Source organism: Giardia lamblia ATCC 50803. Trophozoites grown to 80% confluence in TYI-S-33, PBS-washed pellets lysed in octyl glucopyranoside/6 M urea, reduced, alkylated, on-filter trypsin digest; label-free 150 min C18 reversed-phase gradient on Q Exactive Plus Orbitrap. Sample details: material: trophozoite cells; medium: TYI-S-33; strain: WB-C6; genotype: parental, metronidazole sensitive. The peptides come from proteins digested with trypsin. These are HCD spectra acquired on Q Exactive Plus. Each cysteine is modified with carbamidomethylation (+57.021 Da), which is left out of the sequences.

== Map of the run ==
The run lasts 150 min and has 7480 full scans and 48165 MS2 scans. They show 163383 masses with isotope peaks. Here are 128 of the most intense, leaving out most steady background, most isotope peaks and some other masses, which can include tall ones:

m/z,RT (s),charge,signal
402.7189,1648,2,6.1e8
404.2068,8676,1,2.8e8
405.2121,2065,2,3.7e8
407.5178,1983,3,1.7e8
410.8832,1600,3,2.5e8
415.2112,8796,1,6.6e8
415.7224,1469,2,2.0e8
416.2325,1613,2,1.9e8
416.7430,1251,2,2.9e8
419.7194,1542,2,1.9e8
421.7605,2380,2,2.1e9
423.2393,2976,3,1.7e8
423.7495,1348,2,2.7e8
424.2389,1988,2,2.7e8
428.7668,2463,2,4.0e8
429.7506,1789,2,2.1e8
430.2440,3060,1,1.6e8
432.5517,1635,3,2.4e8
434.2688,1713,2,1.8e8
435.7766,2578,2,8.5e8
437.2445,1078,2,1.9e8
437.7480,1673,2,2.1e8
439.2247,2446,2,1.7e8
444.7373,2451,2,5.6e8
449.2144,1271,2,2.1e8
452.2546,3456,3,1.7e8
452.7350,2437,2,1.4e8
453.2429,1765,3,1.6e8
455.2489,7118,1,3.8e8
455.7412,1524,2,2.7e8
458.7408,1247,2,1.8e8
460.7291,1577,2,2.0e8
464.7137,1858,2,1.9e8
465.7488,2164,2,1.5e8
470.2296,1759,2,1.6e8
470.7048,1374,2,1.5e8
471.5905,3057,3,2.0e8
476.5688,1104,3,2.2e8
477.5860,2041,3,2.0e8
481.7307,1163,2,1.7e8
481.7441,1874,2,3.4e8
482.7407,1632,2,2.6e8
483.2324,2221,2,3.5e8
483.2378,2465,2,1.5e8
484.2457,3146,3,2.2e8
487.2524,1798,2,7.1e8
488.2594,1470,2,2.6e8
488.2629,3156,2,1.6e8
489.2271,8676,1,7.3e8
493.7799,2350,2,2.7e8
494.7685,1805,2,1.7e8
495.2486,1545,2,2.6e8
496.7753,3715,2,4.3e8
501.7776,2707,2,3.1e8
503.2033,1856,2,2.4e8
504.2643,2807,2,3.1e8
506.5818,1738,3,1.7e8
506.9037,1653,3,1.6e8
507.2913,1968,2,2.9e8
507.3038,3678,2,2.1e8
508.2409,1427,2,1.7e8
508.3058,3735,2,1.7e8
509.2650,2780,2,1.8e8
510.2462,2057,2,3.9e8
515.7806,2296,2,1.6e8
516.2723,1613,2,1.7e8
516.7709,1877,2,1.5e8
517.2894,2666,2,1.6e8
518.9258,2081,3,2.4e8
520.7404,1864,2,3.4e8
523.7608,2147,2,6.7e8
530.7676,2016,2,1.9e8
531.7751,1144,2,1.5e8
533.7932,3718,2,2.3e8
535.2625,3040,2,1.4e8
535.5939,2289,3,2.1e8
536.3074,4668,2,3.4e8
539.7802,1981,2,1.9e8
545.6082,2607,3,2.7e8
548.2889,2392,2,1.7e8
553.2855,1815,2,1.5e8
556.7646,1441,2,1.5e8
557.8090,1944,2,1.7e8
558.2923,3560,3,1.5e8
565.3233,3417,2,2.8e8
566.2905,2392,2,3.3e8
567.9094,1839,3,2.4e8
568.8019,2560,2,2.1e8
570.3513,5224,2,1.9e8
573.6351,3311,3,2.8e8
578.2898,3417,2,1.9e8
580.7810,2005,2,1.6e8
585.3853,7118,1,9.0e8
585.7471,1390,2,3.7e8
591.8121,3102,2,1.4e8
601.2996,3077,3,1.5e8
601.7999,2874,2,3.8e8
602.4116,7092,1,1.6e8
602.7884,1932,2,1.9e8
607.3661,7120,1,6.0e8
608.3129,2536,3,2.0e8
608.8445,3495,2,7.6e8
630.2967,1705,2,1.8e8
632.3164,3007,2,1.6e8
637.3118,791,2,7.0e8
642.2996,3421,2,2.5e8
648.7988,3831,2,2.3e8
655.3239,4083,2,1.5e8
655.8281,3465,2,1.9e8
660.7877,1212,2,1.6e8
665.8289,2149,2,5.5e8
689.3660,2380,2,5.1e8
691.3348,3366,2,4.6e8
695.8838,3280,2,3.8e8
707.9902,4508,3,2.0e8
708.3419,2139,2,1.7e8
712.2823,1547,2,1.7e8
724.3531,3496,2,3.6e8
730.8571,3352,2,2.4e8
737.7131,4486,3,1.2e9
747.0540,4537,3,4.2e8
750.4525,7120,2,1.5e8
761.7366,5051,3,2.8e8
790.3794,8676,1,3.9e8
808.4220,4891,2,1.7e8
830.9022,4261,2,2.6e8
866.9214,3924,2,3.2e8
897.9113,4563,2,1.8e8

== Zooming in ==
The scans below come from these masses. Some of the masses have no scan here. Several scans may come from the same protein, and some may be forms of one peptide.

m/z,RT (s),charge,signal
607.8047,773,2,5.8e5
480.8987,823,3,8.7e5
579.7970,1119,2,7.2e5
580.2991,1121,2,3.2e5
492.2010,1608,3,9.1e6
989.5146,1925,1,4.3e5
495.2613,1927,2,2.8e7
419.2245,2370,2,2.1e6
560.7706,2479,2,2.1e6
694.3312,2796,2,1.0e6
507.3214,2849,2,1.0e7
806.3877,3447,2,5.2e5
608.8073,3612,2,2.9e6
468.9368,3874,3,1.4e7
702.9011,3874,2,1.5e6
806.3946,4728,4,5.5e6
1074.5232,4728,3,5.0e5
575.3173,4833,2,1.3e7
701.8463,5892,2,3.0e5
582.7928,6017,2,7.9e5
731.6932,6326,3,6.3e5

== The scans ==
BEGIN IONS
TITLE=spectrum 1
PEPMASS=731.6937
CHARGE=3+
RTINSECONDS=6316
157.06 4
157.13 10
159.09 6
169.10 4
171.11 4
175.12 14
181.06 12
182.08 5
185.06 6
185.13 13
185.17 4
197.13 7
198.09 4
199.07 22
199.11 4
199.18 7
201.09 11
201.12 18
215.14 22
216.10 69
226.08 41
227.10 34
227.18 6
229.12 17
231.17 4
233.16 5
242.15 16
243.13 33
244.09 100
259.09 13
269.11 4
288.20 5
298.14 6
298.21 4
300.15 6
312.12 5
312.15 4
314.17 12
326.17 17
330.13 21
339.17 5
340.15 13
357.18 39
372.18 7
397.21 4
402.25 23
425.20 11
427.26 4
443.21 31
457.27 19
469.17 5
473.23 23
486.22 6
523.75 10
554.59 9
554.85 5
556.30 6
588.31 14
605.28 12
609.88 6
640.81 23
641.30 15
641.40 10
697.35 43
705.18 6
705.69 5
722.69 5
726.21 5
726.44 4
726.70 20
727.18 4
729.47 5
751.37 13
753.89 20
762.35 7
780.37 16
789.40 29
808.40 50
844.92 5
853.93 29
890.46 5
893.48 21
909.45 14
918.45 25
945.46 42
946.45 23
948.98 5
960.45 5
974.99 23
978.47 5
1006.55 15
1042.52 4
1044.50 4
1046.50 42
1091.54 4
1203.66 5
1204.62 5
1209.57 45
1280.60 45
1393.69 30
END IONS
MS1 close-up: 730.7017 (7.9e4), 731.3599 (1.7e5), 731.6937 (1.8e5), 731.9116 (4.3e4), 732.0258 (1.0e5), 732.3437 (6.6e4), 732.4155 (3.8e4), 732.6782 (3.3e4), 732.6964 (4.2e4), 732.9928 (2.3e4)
Sequence: NELEEAILAYTHGYADNLR isolated at M+1 (very high, 99%)
Fragment assignments: 175.12 [y1 +R] | 288.20 [y2 +L] | 402.25 [y3 +N] | 588.31 [y5 +AD] | 751.37 [y6 +Y] | 808.40 [y7 +G] | 945.46 [y8 +H] | 473.23 [y8²⁺] | 1046.50 [y9 +T] | 523.75 [y9²⁺] | 1209.57 [y10 +Y] | 605.28 [y10²⁺] | 1280.60 [y11 +A] | 640.81 [y11²⁺] | 1393.69 [y12 +L] | 697.35 [y12²⁺] | 753.89 [y13²⁺ +I] | 789.40 [y14²⁺ +A] | 853.93 [y15²⁺ +E] | 918.45 [y16²⁺ +E] | 974.99 [y17²⁺ +L] | 244.09 [b2 +NE] | 357.18 [b3 +L] | 486.22 [b4 +E] | 844.92 [y15-H2O²⁺] | 909.45 [y16-H2O²⁺] | 226.08 [b2-H2O] | 339.17 [b3-H2O] | 340.15 [b3-NH3] | 216.10 [a2] | 157.13 [AI-CO internal] | 185.13 [AI internal] | 199.18 [IL-CO internal] | 201.09 [EA internal] | 215.14 [EL-CO internal] | 227.18 [IL internal] | 243.13 [EL internal] | 259.09 [EE internal] | 298.21 [AIL internal] | 312.12 [EEA-H2O internal] | 314.17 [EAI internal] | 330.13 [EEA internal] | 372.18 [ELE internal] | 443.21 [LEEA internal]

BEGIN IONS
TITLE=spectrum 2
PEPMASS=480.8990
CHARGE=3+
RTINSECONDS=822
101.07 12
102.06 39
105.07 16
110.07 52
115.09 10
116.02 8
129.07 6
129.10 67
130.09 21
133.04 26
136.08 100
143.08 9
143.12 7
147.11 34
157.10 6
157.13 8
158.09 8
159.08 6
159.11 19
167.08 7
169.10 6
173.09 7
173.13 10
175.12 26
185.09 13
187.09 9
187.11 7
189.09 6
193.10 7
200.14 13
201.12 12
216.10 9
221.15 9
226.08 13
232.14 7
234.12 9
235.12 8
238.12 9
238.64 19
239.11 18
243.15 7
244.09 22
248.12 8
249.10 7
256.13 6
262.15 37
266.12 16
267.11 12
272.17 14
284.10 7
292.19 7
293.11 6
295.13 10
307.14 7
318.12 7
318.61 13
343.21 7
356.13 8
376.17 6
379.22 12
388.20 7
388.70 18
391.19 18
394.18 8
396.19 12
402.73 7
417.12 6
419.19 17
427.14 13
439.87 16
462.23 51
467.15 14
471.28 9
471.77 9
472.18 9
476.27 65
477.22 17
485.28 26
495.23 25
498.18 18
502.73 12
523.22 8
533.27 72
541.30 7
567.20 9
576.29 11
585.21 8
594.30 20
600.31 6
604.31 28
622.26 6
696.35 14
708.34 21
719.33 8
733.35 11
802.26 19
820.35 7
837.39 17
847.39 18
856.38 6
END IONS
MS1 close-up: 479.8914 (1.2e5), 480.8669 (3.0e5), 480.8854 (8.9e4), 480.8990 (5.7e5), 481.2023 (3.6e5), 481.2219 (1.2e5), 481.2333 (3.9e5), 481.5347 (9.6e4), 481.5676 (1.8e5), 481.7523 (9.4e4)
Sequence: HQQTVNEAAAESR (very high, 99%)
Fragment assignments: 175.12 [y1 +R] | 262.15 [y2 +S] | 391.19 [y3 +E] | 462.23 [y4 +A] | 533.27 [y5 +A] | 604.31 [y6 +A] | 733.35 [y7 +E] | 847.39 [y8 +N] | 266.12 [b2 +HQ] | 394.18 [b3 +Q] | 495.23 [b4 +T] | 248.12 [b4²⁺] | 594.30 [b5 +V] | 708.34 [b6 +N] | 837.39 [b7 +E] | 419.19 [b7²⁺] | 158.09 [y1-NH3] | 249.10 [b2-NH3] | 376.17 [b3-H2O] | 477.22 [b4-H2O] | 239.11 [b4-H2O²⁺] | 576.29 [b5-H2O] | 820.35 [b7-NH3] | 101.07 [imm(Q)] | 102.06 [imm(E)] | 110.07 [imm(H)]

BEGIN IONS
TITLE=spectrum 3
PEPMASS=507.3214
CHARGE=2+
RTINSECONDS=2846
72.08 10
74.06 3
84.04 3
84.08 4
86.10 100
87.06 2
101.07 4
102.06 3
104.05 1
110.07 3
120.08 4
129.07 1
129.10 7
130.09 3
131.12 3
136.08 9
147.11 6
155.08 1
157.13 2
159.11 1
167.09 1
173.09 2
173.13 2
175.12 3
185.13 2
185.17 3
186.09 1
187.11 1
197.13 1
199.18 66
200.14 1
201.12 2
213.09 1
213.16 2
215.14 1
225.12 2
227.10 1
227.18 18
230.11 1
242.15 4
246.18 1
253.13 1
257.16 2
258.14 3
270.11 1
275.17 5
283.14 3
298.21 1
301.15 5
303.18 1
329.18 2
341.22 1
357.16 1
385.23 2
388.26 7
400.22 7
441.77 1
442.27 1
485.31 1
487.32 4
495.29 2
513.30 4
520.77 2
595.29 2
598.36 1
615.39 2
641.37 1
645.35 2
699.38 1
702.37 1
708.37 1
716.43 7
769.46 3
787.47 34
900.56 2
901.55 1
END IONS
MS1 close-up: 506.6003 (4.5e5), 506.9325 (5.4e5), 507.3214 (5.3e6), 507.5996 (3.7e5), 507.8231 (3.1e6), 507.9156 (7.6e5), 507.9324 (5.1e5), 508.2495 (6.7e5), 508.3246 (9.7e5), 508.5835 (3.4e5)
Sequence: LIATQVLQK (very high, 99%)
Fragment assignments: 147.11 [y1 +K] | 275.17 [y2 +Q] | 388.26 [y3 +L] | 487.32 [y4 +V] | 615.39 [y5 +Q] | 716.43 [y6 +T] | 787.47 [y7 +A] | 900.56 [y8 +I] | 227.18 [b2 +LI] | 298.21 [b3 +A] | 129.10 [y1-H2O] | 130.09 [y1-NH3] | 257.16 [y2-H2O] | 258.14 [y2-NH3] | 598.36 [y5-NH3] | 769.46 [y7-H2O] | 385.23 [y7-H2O²⁺] | 441.77 [y8-H2O²⁺] | 442.27 [y8-NH3²⁺] | 199.18 [a2] | 155.08 [AT-H2O internal] | 157.13 [IA-CO internal] | 173.09 [AT internal] | 185.13 [IA internal] | 185.17 [VL-CO internal] | 213.16 [VL internal] | 230.11 [TQ internal] | 242.15 [LQ internal] | 283.14 [ATQ-H2O internal] | 301.15 [ATQ internal] | 329.18 [TQV internal] | 341.22 [QVL internal] | 400.22 [ATQV internal] | 72.08 [imm(V)] | 74.06 [imm(T)] | 84.04 [imm(Q-NH3)] | 84.08 [imm(K-NH3)] | 86.10 [imm(L/I)] | 101.07 [imm(Q)]

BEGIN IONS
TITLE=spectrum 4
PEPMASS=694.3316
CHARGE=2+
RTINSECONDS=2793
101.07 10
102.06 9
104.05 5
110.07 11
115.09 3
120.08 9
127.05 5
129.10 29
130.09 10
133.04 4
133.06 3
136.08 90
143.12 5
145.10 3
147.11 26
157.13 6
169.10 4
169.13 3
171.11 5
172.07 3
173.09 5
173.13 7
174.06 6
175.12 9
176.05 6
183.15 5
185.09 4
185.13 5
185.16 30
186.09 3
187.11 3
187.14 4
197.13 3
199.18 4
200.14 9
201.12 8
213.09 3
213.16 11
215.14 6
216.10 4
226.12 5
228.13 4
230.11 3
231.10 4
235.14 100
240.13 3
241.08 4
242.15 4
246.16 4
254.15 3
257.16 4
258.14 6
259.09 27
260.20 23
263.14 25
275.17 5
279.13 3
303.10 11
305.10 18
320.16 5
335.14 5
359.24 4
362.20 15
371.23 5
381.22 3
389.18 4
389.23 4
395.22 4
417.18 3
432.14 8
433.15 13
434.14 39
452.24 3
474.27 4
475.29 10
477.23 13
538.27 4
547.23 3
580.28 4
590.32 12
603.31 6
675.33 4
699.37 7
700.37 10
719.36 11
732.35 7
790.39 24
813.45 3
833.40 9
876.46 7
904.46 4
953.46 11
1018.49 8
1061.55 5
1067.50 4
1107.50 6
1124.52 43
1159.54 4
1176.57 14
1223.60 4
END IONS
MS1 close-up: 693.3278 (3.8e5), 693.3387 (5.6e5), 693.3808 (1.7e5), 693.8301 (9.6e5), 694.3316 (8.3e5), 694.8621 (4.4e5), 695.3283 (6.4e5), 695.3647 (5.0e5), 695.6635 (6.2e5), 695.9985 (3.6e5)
Sequence: YVGNYAELDSQK isolated at M+1 (very high, 99%)
Fragment assignments: 147.11 [y1 +K] | 275.17 [y2 +Q] | 362.20 [y3 +S] | 477.23 [y4 +D] | 590.32 [y5 +L] | 719.36 [y6 +E] | 790.39 [y7 +A] | 953.46 [y8 +Y] | 1067.50 [y9 +N] | 1124.52 [y10 +G] | 1223.60 [y11 +V] | 263.14 [b2 +YV] | 320.16 [b3 +G] | 129.10 [y1-H2O] | 130.09 [y1-NH3] | 257.16 [y2-H2O] | 258.14 [y2-NH3] | 1107.50 [y10-NH3] | 417.18 [b4-NH3] | 235.14 [a2] | 172.07 [GN internal] | 216.10 [SQ internal] | 335.14 [GNY internal] | 101.07 [imm(Q)] | 102.06 [imm(E)] | 136.08 [imm(Y)]

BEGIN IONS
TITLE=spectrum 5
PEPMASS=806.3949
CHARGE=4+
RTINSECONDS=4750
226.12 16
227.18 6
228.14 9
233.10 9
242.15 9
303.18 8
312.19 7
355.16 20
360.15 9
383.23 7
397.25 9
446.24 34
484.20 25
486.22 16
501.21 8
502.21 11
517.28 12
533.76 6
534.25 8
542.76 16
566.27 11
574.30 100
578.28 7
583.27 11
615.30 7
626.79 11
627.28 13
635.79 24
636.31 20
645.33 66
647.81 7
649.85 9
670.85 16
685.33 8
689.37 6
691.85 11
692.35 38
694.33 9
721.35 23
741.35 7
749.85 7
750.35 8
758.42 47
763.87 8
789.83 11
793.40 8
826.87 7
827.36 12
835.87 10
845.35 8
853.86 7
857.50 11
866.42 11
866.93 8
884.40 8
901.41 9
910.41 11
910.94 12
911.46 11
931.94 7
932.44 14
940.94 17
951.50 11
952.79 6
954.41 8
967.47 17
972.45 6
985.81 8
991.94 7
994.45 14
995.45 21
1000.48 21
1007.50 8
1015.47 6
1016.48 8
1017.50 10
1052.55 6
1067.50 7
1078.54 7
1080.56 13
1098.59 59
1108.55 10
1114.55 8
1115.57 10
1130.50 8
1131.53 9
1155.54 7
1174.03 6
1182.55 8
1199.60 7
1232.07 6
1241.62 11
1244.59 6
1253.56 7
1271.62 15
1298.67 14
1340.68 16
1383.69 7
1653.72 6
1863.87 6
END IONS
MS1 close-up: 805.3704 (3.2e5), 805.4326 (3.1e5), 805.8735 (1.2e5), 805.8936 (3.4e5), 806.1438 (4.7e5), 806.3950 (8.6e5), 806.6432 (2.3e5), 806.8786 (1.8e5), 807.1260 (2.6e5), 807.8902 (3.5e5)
Sequence: QHHDEPLNLADVEGDPLPQEEVIAGAPSSR isolated at M+2 (very high, 99%)
Fragment assignments: 446.24 [y4] | 517.28 [y5 +A] | 574.30 [y6 +G] | 645.33 [y7 +A] | 758.42 [y8 +I] | 1115.57 [y11 +EEV] | 1340.68 [y13 +PQ] | 670.85 [y13²⁺] | 985.81 [y28³⁺] | 486.22 [b8²⁺] | 542.76 [b9²⁺ +L] | 1155.54 [b10 +A] | 578.28 [b10²⁺] | 635.79 [b11²⁺ +D] | 685.33 [b12²⁺ +V] | 749.85 [b13²⁺ +E] | 835.87 [b15²⁺ +GD] | 884.40 [b16²⁺ +P] | 940.94 [b17²⁺ +L] | 1182.55 [b21²⁺] | 1232.07 [b22²⁺ +V] | 967.47 [y19-NH3²⁺] | 954.41 [b8-NH3] | 1067.50 [b9-NH3] | 533.76 [b9-H2O²⁺] | 534.25 [b9-NH3²⁺] | 1253.56 [b11-NH3] | 626.79 [b11-H2O²⁺] | 627.28 [b11-NH3²⁺] | 1653.72 [b15-NH3] | 826.87 [b15-H2O²⁺] | 827.36 [b15-NH3²⁺] | 1863.87 [b17-NH3] | 931.94 [b17-H2O²⁺] | 932.44 [b17-NH3²⁺] | 1174.03 [b21-NH3²⁺] | 226.12 [PQ internal] | 228.14 [LN internal] | 242.15 [IAG internal] | 355.16 [PQE internal] | 484.20 [PQEE internal] | 583.27 [PQEEV internal] | 750.35 [b13²⁺ 13C]

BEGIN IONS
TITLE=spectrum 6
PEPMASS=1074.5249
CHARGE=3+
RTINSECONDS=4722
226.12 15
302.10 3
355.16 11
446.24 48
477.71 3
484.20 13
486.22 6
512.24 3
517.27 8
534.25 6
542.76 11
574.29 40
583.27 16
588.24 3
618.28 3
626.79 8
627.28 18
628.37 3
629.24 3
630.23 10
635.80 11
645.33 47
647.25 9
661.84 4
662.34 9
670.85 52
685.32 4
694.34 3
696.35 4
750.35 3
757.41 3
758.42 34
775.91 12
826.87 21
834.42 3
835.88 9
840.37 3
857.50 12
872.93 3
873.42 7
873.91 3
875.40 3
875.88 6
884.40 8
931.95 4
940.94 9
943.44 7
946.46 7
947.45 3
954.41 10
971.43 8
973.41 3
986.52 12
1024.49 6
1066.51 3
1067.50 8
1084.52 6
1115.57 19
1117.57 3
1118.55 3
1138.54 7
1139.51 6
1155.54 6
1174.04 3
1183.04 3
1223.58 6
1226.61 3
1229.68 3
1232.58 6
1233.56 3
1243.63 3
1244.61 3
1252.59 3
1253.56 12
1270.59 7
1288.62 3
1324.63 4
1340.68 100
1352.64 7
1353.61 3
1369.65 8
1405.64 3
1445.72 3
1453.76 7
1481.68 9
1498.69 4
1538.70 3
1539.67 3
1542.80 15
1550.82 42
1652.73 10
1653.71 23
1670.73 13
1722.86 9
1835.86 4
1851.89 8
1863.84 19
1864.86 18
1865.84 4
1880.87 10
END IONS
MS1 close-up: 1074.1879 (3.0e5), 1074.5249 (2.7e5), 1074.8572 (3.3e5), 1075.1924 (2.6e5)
Sequence: QHHDEPLNLADVEGDPLPQEEVIAGAPSSR isolated at M+1 (very high, 99%)
Fragment assignments: 446.24 [y4] | 517.27 [y5 +A] | 574.29 [y6 +G] | 645.33 [y7 +A] | 758.42 [y8 +I] | 986.52 [y10 +EV] | 1115.57 [y11 +E] | 1243.63 [y12 +Q] | 1340.68 [y13 +P] | 670.85 [y13²⁺] | 1453.76 [y14 +L] | 1550.82 [y15 +P] | 775.91 [y15²⁺] | 1722.86 [y17 +GD] | 647.25 [b5] | 971.43 [b8 +PLN] | 486.22 [b8²⁺] | 1084.52 [b9 +L] | 542.76 [b9²⁺] | 1155.54 [b10 +A] | 1270.59 [b11 +D] | 635.80 [b11²⁺] | 1369.65 [b12 +V] | 685.32 [b12²⁺] | 1498.69 [b13 +E] | 1670.73 [b15 +GD] | 835.88 [b15²⁺] | 884.40 [b16²⁺ +P] | 1880.87 [b17 +L] | 940.94 [b17²⁺] | 1288.62 [b23²⁺] | 1352.64 [b25²⁺ +AG] | 1226.61 [y12-NH3] | 661.84 [y13-H2O²⁺] | 662.34 [y13-NH3²⁺] | 1024.49 [y20-H2O²⁺] | 629.24 [b5-H2O] | 630.23 [b5-NH3] | 840.37 [b7-NH3] | 954.41 [b8-NH3] | 477.71 [b8-NH3²⁺] | 1066.51 [b9-H2O] | 534.25 [b9-NH3²⁺] | 1138.54 [b10-NH3] | 1253.56 [b11-NH3] | 626.79 [b11-H2O²⁺] | 627.28 [b11-NH3²⁺] | 1481.68 [b13-NH3] | 1538.70 [b14-NH3] | 1652.73 [b15-H2O] | 1653.71 [b15-NH3] | 826.87 [b15-H2O²⁺] | 875.40 [b16-H2O²⁺] | 875.88 [b16-NH3²⁺] | 1863.84 [b17-NH3] | 931.95 [b17-H2O²⁺] | 1174.04 [b21-NH3²⁺] | 943.44 [a8] | 226.12 [PQ internal] | 302.10 [EGD internal] | 355.16 [PQE internal] | 484.20 [PQEE internal] | 583.27 [PQEEV internal] | 694.34 [PLPQEE internal] | 1067.50 [b9-H2O 13C]

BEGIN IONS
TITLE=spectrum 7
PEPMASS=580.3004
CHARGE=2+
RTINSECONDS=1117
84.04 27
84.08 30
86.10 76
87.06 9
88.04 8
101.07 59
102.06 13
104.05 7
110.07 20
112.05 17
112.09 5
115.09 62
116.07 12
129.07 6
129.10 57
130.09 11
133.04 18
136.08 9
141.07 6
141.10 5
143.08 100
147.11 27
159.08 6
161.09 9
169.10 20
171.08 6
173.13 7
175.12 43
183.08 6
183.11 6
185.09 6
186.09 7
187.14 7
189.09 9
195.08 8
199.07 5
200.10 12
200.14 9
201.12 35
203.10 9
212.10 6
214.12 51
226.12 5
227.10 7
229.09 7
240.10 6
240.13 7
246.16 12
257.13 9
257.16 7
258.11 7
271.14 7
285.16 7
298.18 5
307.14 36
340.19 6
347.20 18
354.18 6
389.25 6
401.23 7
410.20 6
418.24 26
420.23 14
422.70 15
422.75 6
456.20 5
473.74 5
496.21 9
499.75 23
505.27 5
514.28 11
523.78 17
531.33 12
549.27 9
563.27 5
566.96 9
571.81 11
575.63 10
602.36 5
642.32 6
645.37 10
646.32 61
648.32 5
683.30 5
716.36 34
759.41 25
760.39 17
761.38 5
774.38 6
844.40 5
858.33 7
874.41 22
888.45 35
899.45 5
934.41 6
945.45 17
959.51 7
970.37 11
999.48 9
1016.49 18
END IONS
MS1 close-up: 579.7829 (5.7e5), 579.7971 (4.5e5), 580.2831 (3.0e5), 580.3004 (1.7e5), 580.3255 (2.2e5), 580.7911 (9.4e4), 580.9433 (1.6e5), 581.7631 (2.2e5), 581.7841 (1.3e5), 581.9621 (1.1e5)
Sequence: AAQENNLATAR isolated at M+1 (very high, 99%)
Fragment assignments: 175.12 [y1 +R] | 246.16 [y2 +A] | 347.20 [y3 +T] | 418.24 [y4 +A] | 531.33 [y5 +L] | 645.37 [y6 +N] | 759.41 [y7 +N] | 888.45 [y8 +E] | 143.08 [b2 +AA] | 271.14 [b3 +Q] | 257.16 [y5-H2O²⁺] | 999.48 [y9-NH3] | 499.75 [y9-H2O²⁺] | 115.09 [a2] | 84.04 [imm(E-H2O)] | 86.10 [imm(L/I)] | 87.06 [imm(N)] | 101.07 [imm(Q)] | 102.06 [imm(E)] | 112.09 [imm(R-NH3)]

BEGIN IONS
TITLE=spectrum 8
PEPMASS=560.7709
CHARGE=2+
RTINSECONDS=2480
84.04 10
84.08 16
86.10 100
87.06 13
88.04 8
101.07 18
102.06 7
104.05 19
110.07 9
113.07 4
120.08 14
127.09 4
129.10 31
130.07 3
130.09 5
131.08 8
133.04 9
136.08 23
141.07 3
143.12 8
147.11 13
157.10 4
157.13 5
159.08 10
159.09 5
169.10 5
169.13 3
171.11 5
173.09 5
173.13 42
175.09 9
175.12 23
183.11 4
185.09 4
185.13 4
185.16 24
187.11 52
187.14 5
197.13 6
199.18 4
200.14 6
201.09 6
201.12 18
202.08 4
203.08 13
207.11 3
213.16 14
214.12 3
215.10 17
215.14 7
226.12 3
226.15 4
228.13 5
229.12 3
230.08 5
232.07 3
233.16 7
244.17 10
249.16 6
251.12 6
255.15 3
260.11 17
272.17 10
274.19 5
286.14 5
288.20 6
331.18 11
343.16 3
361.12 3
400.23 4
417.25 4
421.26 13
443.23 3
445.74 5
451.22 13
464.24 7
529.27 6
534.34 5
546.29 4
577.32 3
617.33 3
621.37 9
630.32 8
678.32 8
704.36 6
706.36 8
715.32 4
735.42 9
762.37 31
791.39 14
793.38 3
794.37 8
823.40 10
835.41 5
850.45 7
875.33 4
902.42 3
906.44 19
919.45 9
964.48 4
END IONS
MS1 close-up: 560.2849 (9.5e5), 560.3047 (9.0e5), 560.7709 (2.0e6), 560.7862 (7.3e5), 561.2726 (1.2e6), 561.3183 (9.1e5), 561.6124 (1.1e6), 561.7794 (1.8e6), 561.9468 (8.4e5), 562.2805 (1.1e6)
Sequence: DVAEEISTEK (very high, 99%)
Fragment assignments: 147.11 [y1 +K] | 464.24 [y4 +STE] | 577.32 [y5 +I] | 706.36 [y6 +E] | 835.41 [y7 +E] | 906.44 [y8 +A] | 215.10 [b2 +DV] | 286.14 [b3 +A] | 129.10 [y1-H2O] | 130.09 [y1-NH3] | 88.04 [a1] | 187.11 [a2] | 84.04 [imm(E-H2O)] | 84.08 [imm(K-NH3)] | 86.10 [imm(L/I)] | 102.06 [imm(E)]

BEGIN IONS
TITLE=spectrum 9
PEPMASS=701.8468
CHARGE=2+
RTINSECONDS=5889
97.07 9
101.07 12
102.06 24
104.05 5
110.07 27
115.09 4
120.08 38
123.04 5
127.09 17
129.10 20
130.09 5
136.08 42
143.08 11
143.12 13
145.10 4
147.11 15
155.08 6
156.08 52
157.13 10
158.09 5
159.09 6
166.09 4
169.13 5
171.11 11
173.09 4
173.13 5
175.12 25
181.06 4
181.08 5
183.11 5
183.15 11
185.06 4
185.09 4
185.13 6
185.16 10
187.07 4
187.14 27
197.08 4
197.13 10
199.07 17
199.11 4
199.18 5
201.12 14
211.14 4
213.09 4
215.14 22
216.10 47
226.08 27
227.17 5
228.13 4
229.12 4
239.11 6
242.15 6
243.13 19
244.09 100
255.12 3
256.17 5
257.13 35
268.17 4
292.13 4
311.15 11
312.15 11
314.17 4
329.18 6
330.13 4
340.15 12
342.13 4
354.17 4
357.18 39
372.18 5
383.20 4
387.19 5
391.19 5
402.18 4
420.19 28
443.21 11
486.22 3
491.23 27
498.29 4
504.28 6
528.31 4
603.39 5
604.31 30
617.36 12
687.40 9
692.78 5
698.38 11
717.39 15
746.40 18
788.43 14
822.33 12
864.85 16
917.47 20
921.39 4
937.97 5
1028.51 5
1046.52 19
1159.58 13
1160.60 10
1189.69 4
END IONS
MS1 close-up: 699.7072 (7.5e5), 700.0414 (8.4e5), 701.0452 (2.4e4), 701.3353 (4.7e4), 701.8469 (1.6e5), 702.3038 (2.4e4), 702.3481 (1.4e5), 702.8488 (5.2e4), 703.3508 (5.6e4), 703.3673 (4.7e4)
Sequence: NELEEAILAYTH (very high, 99%)
Fragment assignments: 156.08 [y1 +H] | 257.13 [y2 +T] | 420.19 [y3 +Y] | 491.23 [y4 +A] | 604.31 [y5 +L] | 717.39 [y6 +I] | 788.43 [y7 +A] | 917.47 [y8 +E] | 1046.52 [y9 +E] | 244.09 [b2 +NE] | 357.18 [b3 +L] | 486.22 [b4 +E] | 239.11 [y2-H2O] | 402.18 [y3-H2O] | 1028.51 [y9-H2O] | 226.08 [b2-H2O] | 340.15 [b3-NH3] | 216.10 [a2] | 329.18 [a3] | 157.13 [AI-CO internal] | 185.13 [AI internal] | 199.18 [IL-CO internal] | 215.14 [EL-CO internal] | 227.17 [IL internal] | 243.13 [EL internal] | 314.17 [EAI internal] | 330.13 [EEA internal] | 354.17 [ELE-H2O internal] | 372.18 [ELE internal] | 443.21 [LEEA internal] | 102.06 [imm(E)] | 110.07 [imm(H)] | 136.08 [imm(Y)]

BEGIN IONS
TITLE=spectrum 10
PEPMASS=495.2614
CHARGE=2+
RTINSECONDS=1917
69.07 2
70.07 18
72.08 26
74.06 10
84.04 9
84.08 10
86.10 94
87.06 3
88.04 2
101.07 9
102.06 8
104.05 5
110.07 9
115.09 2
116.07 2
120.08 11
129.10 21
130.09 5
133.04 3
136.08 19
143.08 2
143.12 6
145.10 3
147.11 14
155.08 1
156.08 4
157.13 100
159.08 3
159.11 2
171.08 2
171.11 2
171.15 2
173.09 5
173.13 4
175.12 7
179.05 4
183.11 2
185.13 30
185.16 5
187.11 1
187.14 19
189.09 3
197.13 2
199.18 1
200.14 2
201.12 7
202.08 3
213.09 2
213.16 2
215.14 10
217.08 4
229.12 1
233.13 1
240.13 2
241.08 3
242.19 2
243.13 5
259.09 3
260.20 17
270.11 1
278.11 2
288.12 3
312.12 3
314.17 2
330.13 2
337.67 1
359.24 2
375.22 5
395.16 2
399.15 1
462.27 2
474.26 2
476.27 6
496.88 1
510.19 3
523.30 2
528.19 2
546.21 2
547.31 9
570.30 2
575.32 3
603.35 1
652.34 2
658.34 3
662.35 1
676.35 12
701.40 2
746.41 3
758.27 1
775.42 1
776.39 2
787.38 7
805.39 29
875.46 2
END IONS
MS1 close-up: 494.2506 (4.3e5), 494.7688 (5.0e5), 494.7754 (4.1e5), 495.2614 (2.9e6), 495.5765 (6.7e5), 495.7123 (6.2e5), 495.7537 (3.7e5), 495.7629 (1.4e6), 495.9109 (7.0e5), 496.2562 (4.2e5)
Sequence: AIEEATDLK (very high, 99%)
Fragment assignments: 147.11 [y1 +K] | 260.20 [y2 +L] | 375.22 [y3 +D] | 476.27 [y4 +T] | 547.31 [y5 +A] | 676.35 [y6 +E] | 805.39 [y7 +E] | 185.13 [b2 +AI] | 314.17 [b3 +E] | 129.10 [y1-H2O] | 130.09 [y1-NH3] | 242.19 [y2-H2O] | 658.34 [y6-H2O] | 787.38 [y7-H2O] | 157.13 [a2] | 145.10 [AT-CO internal] | 155.08 [AT-H2O internal] | 173.09 [AT internal] | 189.09 [TD-CO internal] | 201.12 [DL-CO internal] | 215.14 [IE-CO internal] | 217.08 [TD internal] | 229.12 [DL internal] | 241.08 [EE-H2O internal] | 243.13 [IE internal] | 259.09 [EE internal] | 270.11 [ATD-H2O internal] | 288.12 [ATD internal] | 312.12 [EEA-H2O internal] | 330.13 [EEA internal] | 74.06 [imm(T)] | 84.04 [imm(E-H2O)] | 84.08 [imm(K-NH3)] | 86.10 [imm(L/I)] | 88.04 [imm(D)] | 102.06 [imm(E)]

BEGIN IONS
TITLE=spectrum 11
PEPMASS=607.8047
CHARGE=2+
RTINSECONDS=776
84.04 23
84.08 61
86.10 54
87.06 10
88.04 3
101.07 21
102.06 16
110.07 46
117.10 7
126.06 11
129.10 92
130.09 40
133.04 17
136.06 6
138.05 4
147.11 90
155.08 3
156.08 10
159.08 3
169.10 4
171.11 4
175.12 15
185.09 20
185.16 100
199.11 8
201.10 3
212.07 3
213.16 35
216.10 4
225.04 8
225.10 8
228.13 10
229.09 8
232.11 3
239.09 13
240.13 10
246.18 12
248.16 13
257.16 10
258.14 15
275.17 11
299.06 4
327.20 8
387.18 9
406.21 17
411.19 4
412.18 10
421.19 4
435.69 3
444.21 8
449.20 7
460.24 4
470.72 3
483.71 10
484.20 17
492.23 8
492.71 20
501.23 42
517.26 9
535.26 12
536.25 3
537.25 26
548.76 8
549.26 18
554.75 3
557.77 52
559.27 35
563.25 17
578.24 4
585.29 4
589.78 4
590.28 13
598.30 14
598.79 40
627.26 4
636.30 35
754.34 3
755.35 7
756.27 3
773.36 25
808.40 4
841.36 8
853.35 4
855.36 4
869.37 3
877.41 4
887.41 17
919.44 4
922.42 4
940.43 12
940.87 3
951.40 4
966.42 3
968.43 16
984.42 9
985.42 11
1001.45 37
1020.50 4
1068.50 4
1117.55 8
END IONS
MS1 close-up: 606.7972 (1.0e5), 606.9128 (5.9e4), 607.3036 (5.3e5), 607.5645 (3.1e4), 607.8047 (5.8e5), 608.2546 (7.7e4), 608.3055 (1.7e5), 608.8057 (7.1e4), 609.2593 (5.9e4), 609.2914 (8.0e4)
Sequence: PPTDTNQSVQK (very high, 99%)
Fragment assignments: 147.11 [y1 +K] | 275.17 [y2 +Q] | 919.44 [y8] | 1020.50 [y9 +T] | 1117.55 [y10 +P] | 559.27 [y10²⁺] | 411.19 [b4] | 754.34 [b7 +TNQ] | 841.36 [b8 +S] | 940.43 [b9 +V] | 1068.50 [b10 +Q] | 129.10 [y1-H2O] | 130.09 [y1-NH3] | 257.16 [y2-H2O] | 258.14 [y2-NH3] | 922.42 [b9-H2O] | 598.79 [p-H2O²⁺] | 84.04 [imm(Q-NH3)] | 84.08 [imm(K-NH3)] | 87.06 [imm(N)] | 88.04 [imm(D)] | 101.07 [imm(Q)]

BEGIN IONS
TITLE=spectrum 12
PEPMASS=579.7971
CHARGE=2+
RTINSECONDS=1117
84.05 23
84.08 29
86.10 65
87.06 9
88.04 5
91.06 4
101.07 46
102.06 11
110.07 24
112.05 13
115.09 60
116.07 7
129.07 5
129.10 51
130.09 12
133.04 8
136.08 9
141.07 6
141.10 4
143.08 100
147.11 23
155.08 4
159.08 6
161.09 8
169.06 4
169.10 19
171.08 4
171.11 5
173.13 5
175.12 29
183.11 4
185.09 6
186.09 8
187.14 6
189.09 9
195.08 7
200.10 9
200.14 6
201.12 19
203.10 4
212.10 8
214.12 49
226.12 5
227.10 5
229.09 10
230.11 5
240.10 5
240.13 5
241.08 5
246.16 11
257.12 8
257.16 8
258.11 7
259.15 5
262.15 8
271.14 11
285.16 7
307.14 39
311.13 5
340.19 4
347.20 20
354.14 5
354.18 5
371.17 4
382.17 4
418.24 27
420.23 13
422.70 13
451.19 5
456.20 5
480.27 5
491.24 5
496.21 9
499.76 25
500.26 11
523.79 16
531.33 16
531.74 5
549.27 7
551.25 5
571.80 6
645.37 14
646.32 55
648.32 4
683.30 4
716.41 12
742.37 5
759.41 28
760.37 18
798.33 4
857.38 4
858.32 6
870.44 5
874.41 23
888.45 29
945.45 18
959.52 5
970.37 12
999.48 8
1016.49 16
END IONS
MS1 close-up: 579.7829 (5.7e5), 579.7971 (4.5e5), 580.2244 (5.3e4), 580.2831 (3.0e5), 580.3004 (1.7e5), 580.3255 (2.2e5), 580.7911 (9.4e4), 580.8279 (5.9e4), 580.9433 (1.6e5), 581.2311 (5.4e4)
Sequence: AAQENNLATAR (very high, 99%)
Fragment assignments: 175.12 [y1 +R] | 246.16 [y2 +A] | 347.20 [y3 +T] | 418.24 [y4 +A] | 531.33 [y5 +L] | 645.37 [y6 +N] | 759.41 [y7 +N] | 888.45 [y8 +E] | 143.08 [b2 +AA] | 271.14 [b3 +Q] | 257.16 [y5-H2O²⁺] | 870.44 [y8-H2O] | 999.48 [y9-NH3] | 499.76 [y9-H2O²⁺] | 382.17 [b4-H2O] | 496.21 [b5-H2O] | 115.09 [a2] | 84.05 [imm(E-H2O)] | 86.10 [imm(L/I)] | 87.06 [imm(N)] | 101.07 [imm(Q)] | 102.06 [imm(E)]

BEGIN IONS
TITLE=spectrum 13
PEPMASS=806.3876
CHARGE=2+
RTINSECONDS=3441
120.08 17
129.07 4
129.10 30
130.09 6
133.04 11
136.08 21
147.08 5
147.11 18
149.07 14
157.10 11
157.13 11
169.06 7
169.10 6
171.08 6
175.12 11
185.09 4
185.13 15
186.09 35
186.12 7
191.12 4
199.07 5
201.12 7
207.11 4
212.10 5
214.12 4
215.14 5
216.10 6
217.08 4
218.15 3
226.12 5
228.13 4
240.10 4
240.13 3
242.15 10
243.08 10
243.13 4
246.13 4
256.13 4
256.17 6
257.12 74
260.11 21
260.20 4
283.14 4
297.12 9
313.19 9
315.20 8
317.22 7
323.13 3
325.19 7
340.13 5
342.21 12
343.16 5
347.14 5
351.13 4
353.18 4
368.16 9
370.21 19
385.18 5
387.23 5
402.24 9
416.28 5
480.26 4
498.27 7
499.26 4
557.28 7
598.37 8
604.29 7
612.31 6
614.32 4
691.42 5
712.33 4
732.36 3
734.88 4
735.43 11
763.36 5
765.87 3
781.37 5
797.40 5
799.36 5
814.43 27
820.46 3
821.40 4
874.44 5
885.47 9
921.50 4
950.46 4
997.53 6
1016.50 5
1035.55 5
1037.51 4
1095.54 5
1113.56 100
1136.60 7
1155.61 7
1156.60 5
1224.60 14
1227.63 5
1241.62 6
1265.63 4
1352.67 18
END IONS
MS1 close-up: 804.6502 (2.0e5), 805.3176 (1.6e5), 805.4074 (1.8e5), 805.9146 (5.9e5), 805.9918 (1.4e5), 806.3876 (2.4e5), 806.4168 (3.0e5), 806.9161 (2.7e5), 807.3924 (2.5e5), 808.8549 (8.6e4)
Sequence: MQSETNTEFQVGLK (very high, 99%)
Fragment assignments: 147.11 [y1 +K] | 260.20 [y2 +L] | 317.22 [y3 +G] | 416.28 [y4 +V] | 691.42 [y6 +FQ] | 820.46 [y7 +E] | 921.50 [y8 +T] | 1035.55 [y9 +N] | 1136.60 [y10 +T] | 1265.63 [y11 +E] | 1352.67 [y12 +S] | 260.11 [b2 +MQ] | 347.14 [b3 +S] | 129.10 [y1-H2O] | 130.09 [y1-NH3] | 732.36 [y13-NH3²⁺] | 243.08 [b2-NH3] | 120.08 [imm(F)]

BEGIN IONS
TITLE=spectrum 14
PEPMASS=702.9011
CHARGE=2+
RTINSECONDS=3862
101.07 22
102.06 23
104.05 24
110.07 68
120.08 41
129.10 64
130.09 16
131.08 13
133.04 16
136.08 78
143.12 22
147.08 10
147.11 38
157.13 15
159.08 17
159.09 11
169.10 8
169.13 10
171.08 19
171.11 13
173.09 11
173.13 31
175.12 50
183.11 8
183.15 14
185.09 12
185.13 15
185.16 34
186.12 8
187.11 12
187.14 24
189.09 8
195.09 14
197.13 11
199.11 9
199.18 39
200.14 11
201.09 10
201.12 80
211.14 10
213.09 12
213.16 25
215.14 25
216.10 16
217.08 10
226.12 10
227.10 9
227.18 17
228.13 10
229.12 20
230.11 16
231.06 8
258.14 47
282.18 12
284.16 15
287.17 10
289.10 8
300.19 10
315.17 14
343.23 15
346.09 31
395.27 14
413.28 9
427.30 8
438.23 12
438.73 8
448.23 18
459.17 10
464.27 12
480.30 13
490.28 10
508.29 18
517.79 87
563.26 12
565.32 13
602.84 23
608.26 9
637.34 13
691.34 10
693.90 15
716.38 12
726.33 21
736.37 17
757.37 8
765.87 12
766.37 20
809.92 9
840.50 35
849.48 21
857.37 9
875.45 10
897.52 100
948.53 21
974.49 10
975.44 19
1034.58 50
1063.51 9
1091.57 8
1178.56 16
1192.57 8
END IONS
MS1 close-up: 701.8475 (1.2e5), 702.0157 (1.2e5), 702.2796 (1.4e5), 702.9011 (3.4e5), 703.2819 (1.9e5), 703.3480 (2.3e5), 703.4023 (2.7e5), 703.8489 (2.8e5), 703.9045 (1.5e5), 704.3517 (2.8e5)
Sequence: SIGIHGPVELLNR (very high, 99%)
Fragment assignments: 175.12 [y1 +R] | 840.50 [y7] | 897.52 [y8 +G] | 1034.58 [y9 +H] | 517.79 [y9²⁺] | 602.84 [y11²⁺ +GI] | 201.12 [b2 +SI] | 258.14 [b3 +G] | 508.29 [b5 +IH] | 565.32 [b6 +G] | 183.11 [b2-H2O] | 490.28 [b5-H2O] | 173.13 [a2] | 693.90 [p-H2O²⁺] | 102.06 [imm(E)] | 110.07 [imm(H)]

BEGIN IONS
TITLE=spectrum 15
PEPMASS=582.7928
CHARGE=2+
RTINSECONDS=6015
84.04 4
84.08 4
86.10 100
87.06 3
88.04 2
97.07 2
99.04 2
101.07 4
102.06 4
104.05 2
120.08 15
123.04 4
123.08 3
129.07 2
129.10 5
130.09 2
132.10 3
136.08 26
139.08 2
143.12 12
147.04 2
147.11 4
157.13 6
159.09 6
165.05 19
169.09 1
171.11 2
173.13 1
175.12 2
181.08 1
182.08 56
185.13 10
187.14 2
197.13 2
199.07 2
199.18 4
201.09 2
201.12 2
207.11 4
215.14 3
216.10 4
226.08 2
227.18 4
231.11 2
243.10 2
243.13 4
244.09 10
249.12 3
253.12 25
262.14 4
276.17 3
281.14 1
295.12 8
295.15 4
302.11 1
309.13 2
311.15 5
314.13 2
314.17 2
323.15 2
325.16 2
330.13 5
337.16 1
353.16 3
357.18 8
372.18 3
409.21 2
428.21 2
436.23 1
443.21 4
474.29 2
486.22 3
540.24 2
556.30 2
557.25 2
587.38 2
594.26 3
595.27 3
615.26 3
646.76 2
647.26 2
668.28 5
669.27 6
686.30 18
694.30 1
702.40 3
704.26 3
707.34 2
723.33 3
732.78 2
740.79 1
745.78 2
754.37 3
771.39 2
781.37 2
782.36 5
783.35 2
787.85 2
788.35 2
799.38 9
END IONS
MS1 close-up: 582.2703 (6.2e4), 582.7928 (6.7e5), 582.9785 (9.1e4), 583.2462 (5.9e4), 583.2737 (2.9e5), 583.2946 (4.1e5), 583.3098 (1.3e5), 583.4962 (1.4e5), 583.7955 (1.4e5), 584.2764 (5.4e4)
Compared with scan 9, the neutral mass is about 238.11 Da lighter. Recurring here: that scan's b2, b3 and b4. Shifted by that mass: scan 9's y3 to 182.08 (y1 here), y4 to 253.12 (y2 here).
Sequence: NELEEAILAY (very high, 99%)
Fragment assignments: 182.08 [y1 +Y] | 253.12 [y2 +A] | 244.09 [b2 +NE] | 357.18 [b3 +L] | 486.22 [b4 +E] | 615.26 [b5 +E] | 686.30 [b6 +A] | 799.38 [b7 +I] | 226.08 [b2-H2O] | 668.28 [b6-H2O] | 669.27 [b6-NH3] | 781.37 [b7-H2O] | 782.36 [b7-NH3] | 87.06 [a1] | 216.10 [a2] | 771.39 [a7] | 157.13 [AI-CO internal] | 185.13 [AI internal] | 199.18 [IL-CO internal] | 201.09 [EA internal] | 215.14 [EL-CO internal] | 227.18 [IL internal] | 243.13 [EL internal] | 314.17 [EAI internal] | 330.13 [EEA internal] | 372.18 [ELE internal] | 443.21 [LEEA internal] | 84.04 [imm(E-H2O)] | 86.10 [imm(L/I)] | 102.06 [imm(E)] | 136.08 [imm(Y)]

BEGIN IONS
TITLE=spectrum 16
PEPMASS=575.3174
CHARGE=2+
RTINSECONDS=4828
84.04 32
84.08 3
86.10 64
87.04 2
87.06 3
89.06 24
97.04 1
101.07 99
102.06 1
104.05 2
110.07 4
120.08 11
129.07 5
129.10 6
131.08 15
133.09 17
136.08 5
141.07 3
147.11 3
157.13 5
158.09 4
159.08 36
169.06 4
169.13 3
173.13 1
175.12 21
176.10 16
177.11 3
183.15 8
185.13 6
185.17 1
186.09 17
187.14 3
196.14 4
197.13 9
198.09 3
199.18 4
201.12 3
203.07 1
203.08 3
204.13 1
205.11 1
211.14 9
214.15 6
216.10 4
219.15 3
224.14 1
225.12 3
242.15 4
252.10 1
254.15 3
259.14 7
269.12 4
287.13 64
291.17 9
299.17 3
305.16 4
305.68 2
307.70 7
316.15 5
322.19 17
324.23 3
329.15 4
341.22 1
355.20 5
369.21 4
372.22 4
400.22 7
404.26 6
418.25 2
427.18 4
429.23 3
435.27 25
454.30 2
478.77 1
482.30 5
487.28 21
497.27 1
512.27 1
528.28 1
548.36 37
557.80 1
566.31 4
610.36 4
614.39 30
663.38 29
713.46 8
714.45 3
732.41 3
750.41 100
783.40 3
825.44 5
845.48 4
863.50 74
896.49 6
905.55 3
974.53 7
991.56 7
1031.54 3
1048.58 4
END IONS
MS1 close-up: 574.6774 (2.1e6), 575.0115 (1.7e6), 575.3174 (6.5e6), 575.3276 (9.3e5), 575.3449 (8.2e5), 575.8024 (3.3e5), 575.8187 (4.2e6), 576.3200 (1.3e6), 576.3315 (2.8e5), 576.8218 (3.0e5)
Sequence: TGQLSDILFR (very high, 99%)
Fragment assignments: 175.12 [y1 +R] | 322.19 [y2 +F] | 435.27 [y3 +L] | 548.36 [y4 +I] | 663.38 [y5 +D] | 750.41 [y6 +S] | 863.50 [y7 +L] | 991.56 [y8 +Q] | 1048.58 [y9 +G] | 159.08 [b2 +TG] | 287.13 [b3 +Q] | 400.22 [b4 +L] | 158.09 [y1-NH3] | 305.16 [y2-NH3] | 418.25 [y3-NH3] | 732.41 [y6-H2O] | 974.53 [y8-NH3] | 487.28 [y8-H2O²⁺] | 1031.54 [y9-NH3] | 141.07 [b2-H2O] | 269.12 [b3-H2O] | 131.08 [a2] | 259.14 [a3] | 372.22 [a4] | 566.31 [p-H2O²⁺] | 173.13 [LS-CO internal] | 186.09 [GQ internal] | 201.12 [LS internal] | 203.07 [SD internal] | 214.15 [QL-CO internal] | 242.15 [QL internal] | 299.17 [GQL internal] | 316.15 [LSD internal] | 429.23 [LSDI internal] | 84.04 [imm(Q-NH3)] | 86.10 [imm(L/I)] | 101.07 [imm(Q)] | 120.08 [imm(F)]

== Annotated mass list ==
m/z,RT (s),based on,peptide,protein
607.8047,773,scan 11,PPTDTNQSVQK,Coiled-coil protein (A8BCZ2)
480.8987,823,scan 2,HQQTVNEAAAESR,Coiled-coil protein (A8BCZ2)
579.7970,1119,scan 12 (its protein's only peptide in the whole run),AAQENNLATAR,Ankyrin repeat protein 1 (A8BB46) (rests on one peptide)
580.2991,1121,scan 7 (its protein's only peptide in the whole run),AAQENNLATAR isolated at M+1,Ankyrin repeat protein 1 (A8BB46) (rests on one peptide)
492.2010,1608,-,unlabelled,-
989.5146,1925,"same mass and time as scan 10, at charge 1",AIEEATDLK,Uncharacterized protein (A8BUF3)
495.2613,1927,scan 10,AIEEATDLK,Uncharacterized protein (A8BUF3)
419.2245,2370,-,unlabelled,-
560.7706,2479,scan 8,DVAEEISTEK,Coiled-coil protein (A8BCZ2)
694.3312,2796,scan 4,YVGNYAELDSQK isolated at M+1,Uncharacterized protein (A8BUF3)
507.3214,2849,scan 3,LIATQVLQK,Uncharacterized protein (A8BUF3)
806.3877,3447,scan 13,MQSETNTEFQVGLK,Uncharacterized protein (A8BUF3)
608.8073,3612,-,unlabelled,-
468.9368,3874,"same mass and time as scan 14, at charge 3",SIGIHGPVELLNR,Uncharacterized protein (A8BUF3)
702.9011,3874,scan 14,SIGIHGPVELLNR,Uncharacterized protein (A8BUF3)
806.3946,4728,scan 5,QHHDEPLNLADVEGDPLPQEEVIAGAPSSR isolated at M+2,Uncharacterized protein (A8BUF3)
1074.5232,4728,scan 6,QHHDEPLNLADVEGDPLPQEEVIAGAPSSR isolated at M+1,Uncharacterized protein (A8BUF3)
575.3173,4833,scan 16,TGQLSDILFR,Uncharacterized protein (A8BUF3)
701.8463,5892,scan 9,NELEEAILAYTH,Uncharacterized protein (A8BUF3)
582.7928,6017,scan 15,NELEEAILAY,Uncharacterized protein (A8BUF3)
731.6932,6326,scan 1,NELEEAILAYTHGYADNLR isolated at M+1,Uncharacterized protein (A8BUF3)

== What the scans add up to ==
- Scans 1, 3, 4, 5, 6, 9, 10, 13, 14, 15 and 16: 10 peptides of Uncharacterized protein (GL50803_008726, A8BUF3). These scans cover residues 24-42, 53-62, 67-88, 123-134, 148-177 and 196-218 of its 968 residues.
- Scans 2, 8 and 11: 3 peptides of Coiled-coil protein (GL50803_00102248, A8BCZ2). These scans cover residues 2-12, 357-366 and 414-426 of its 1022 residues.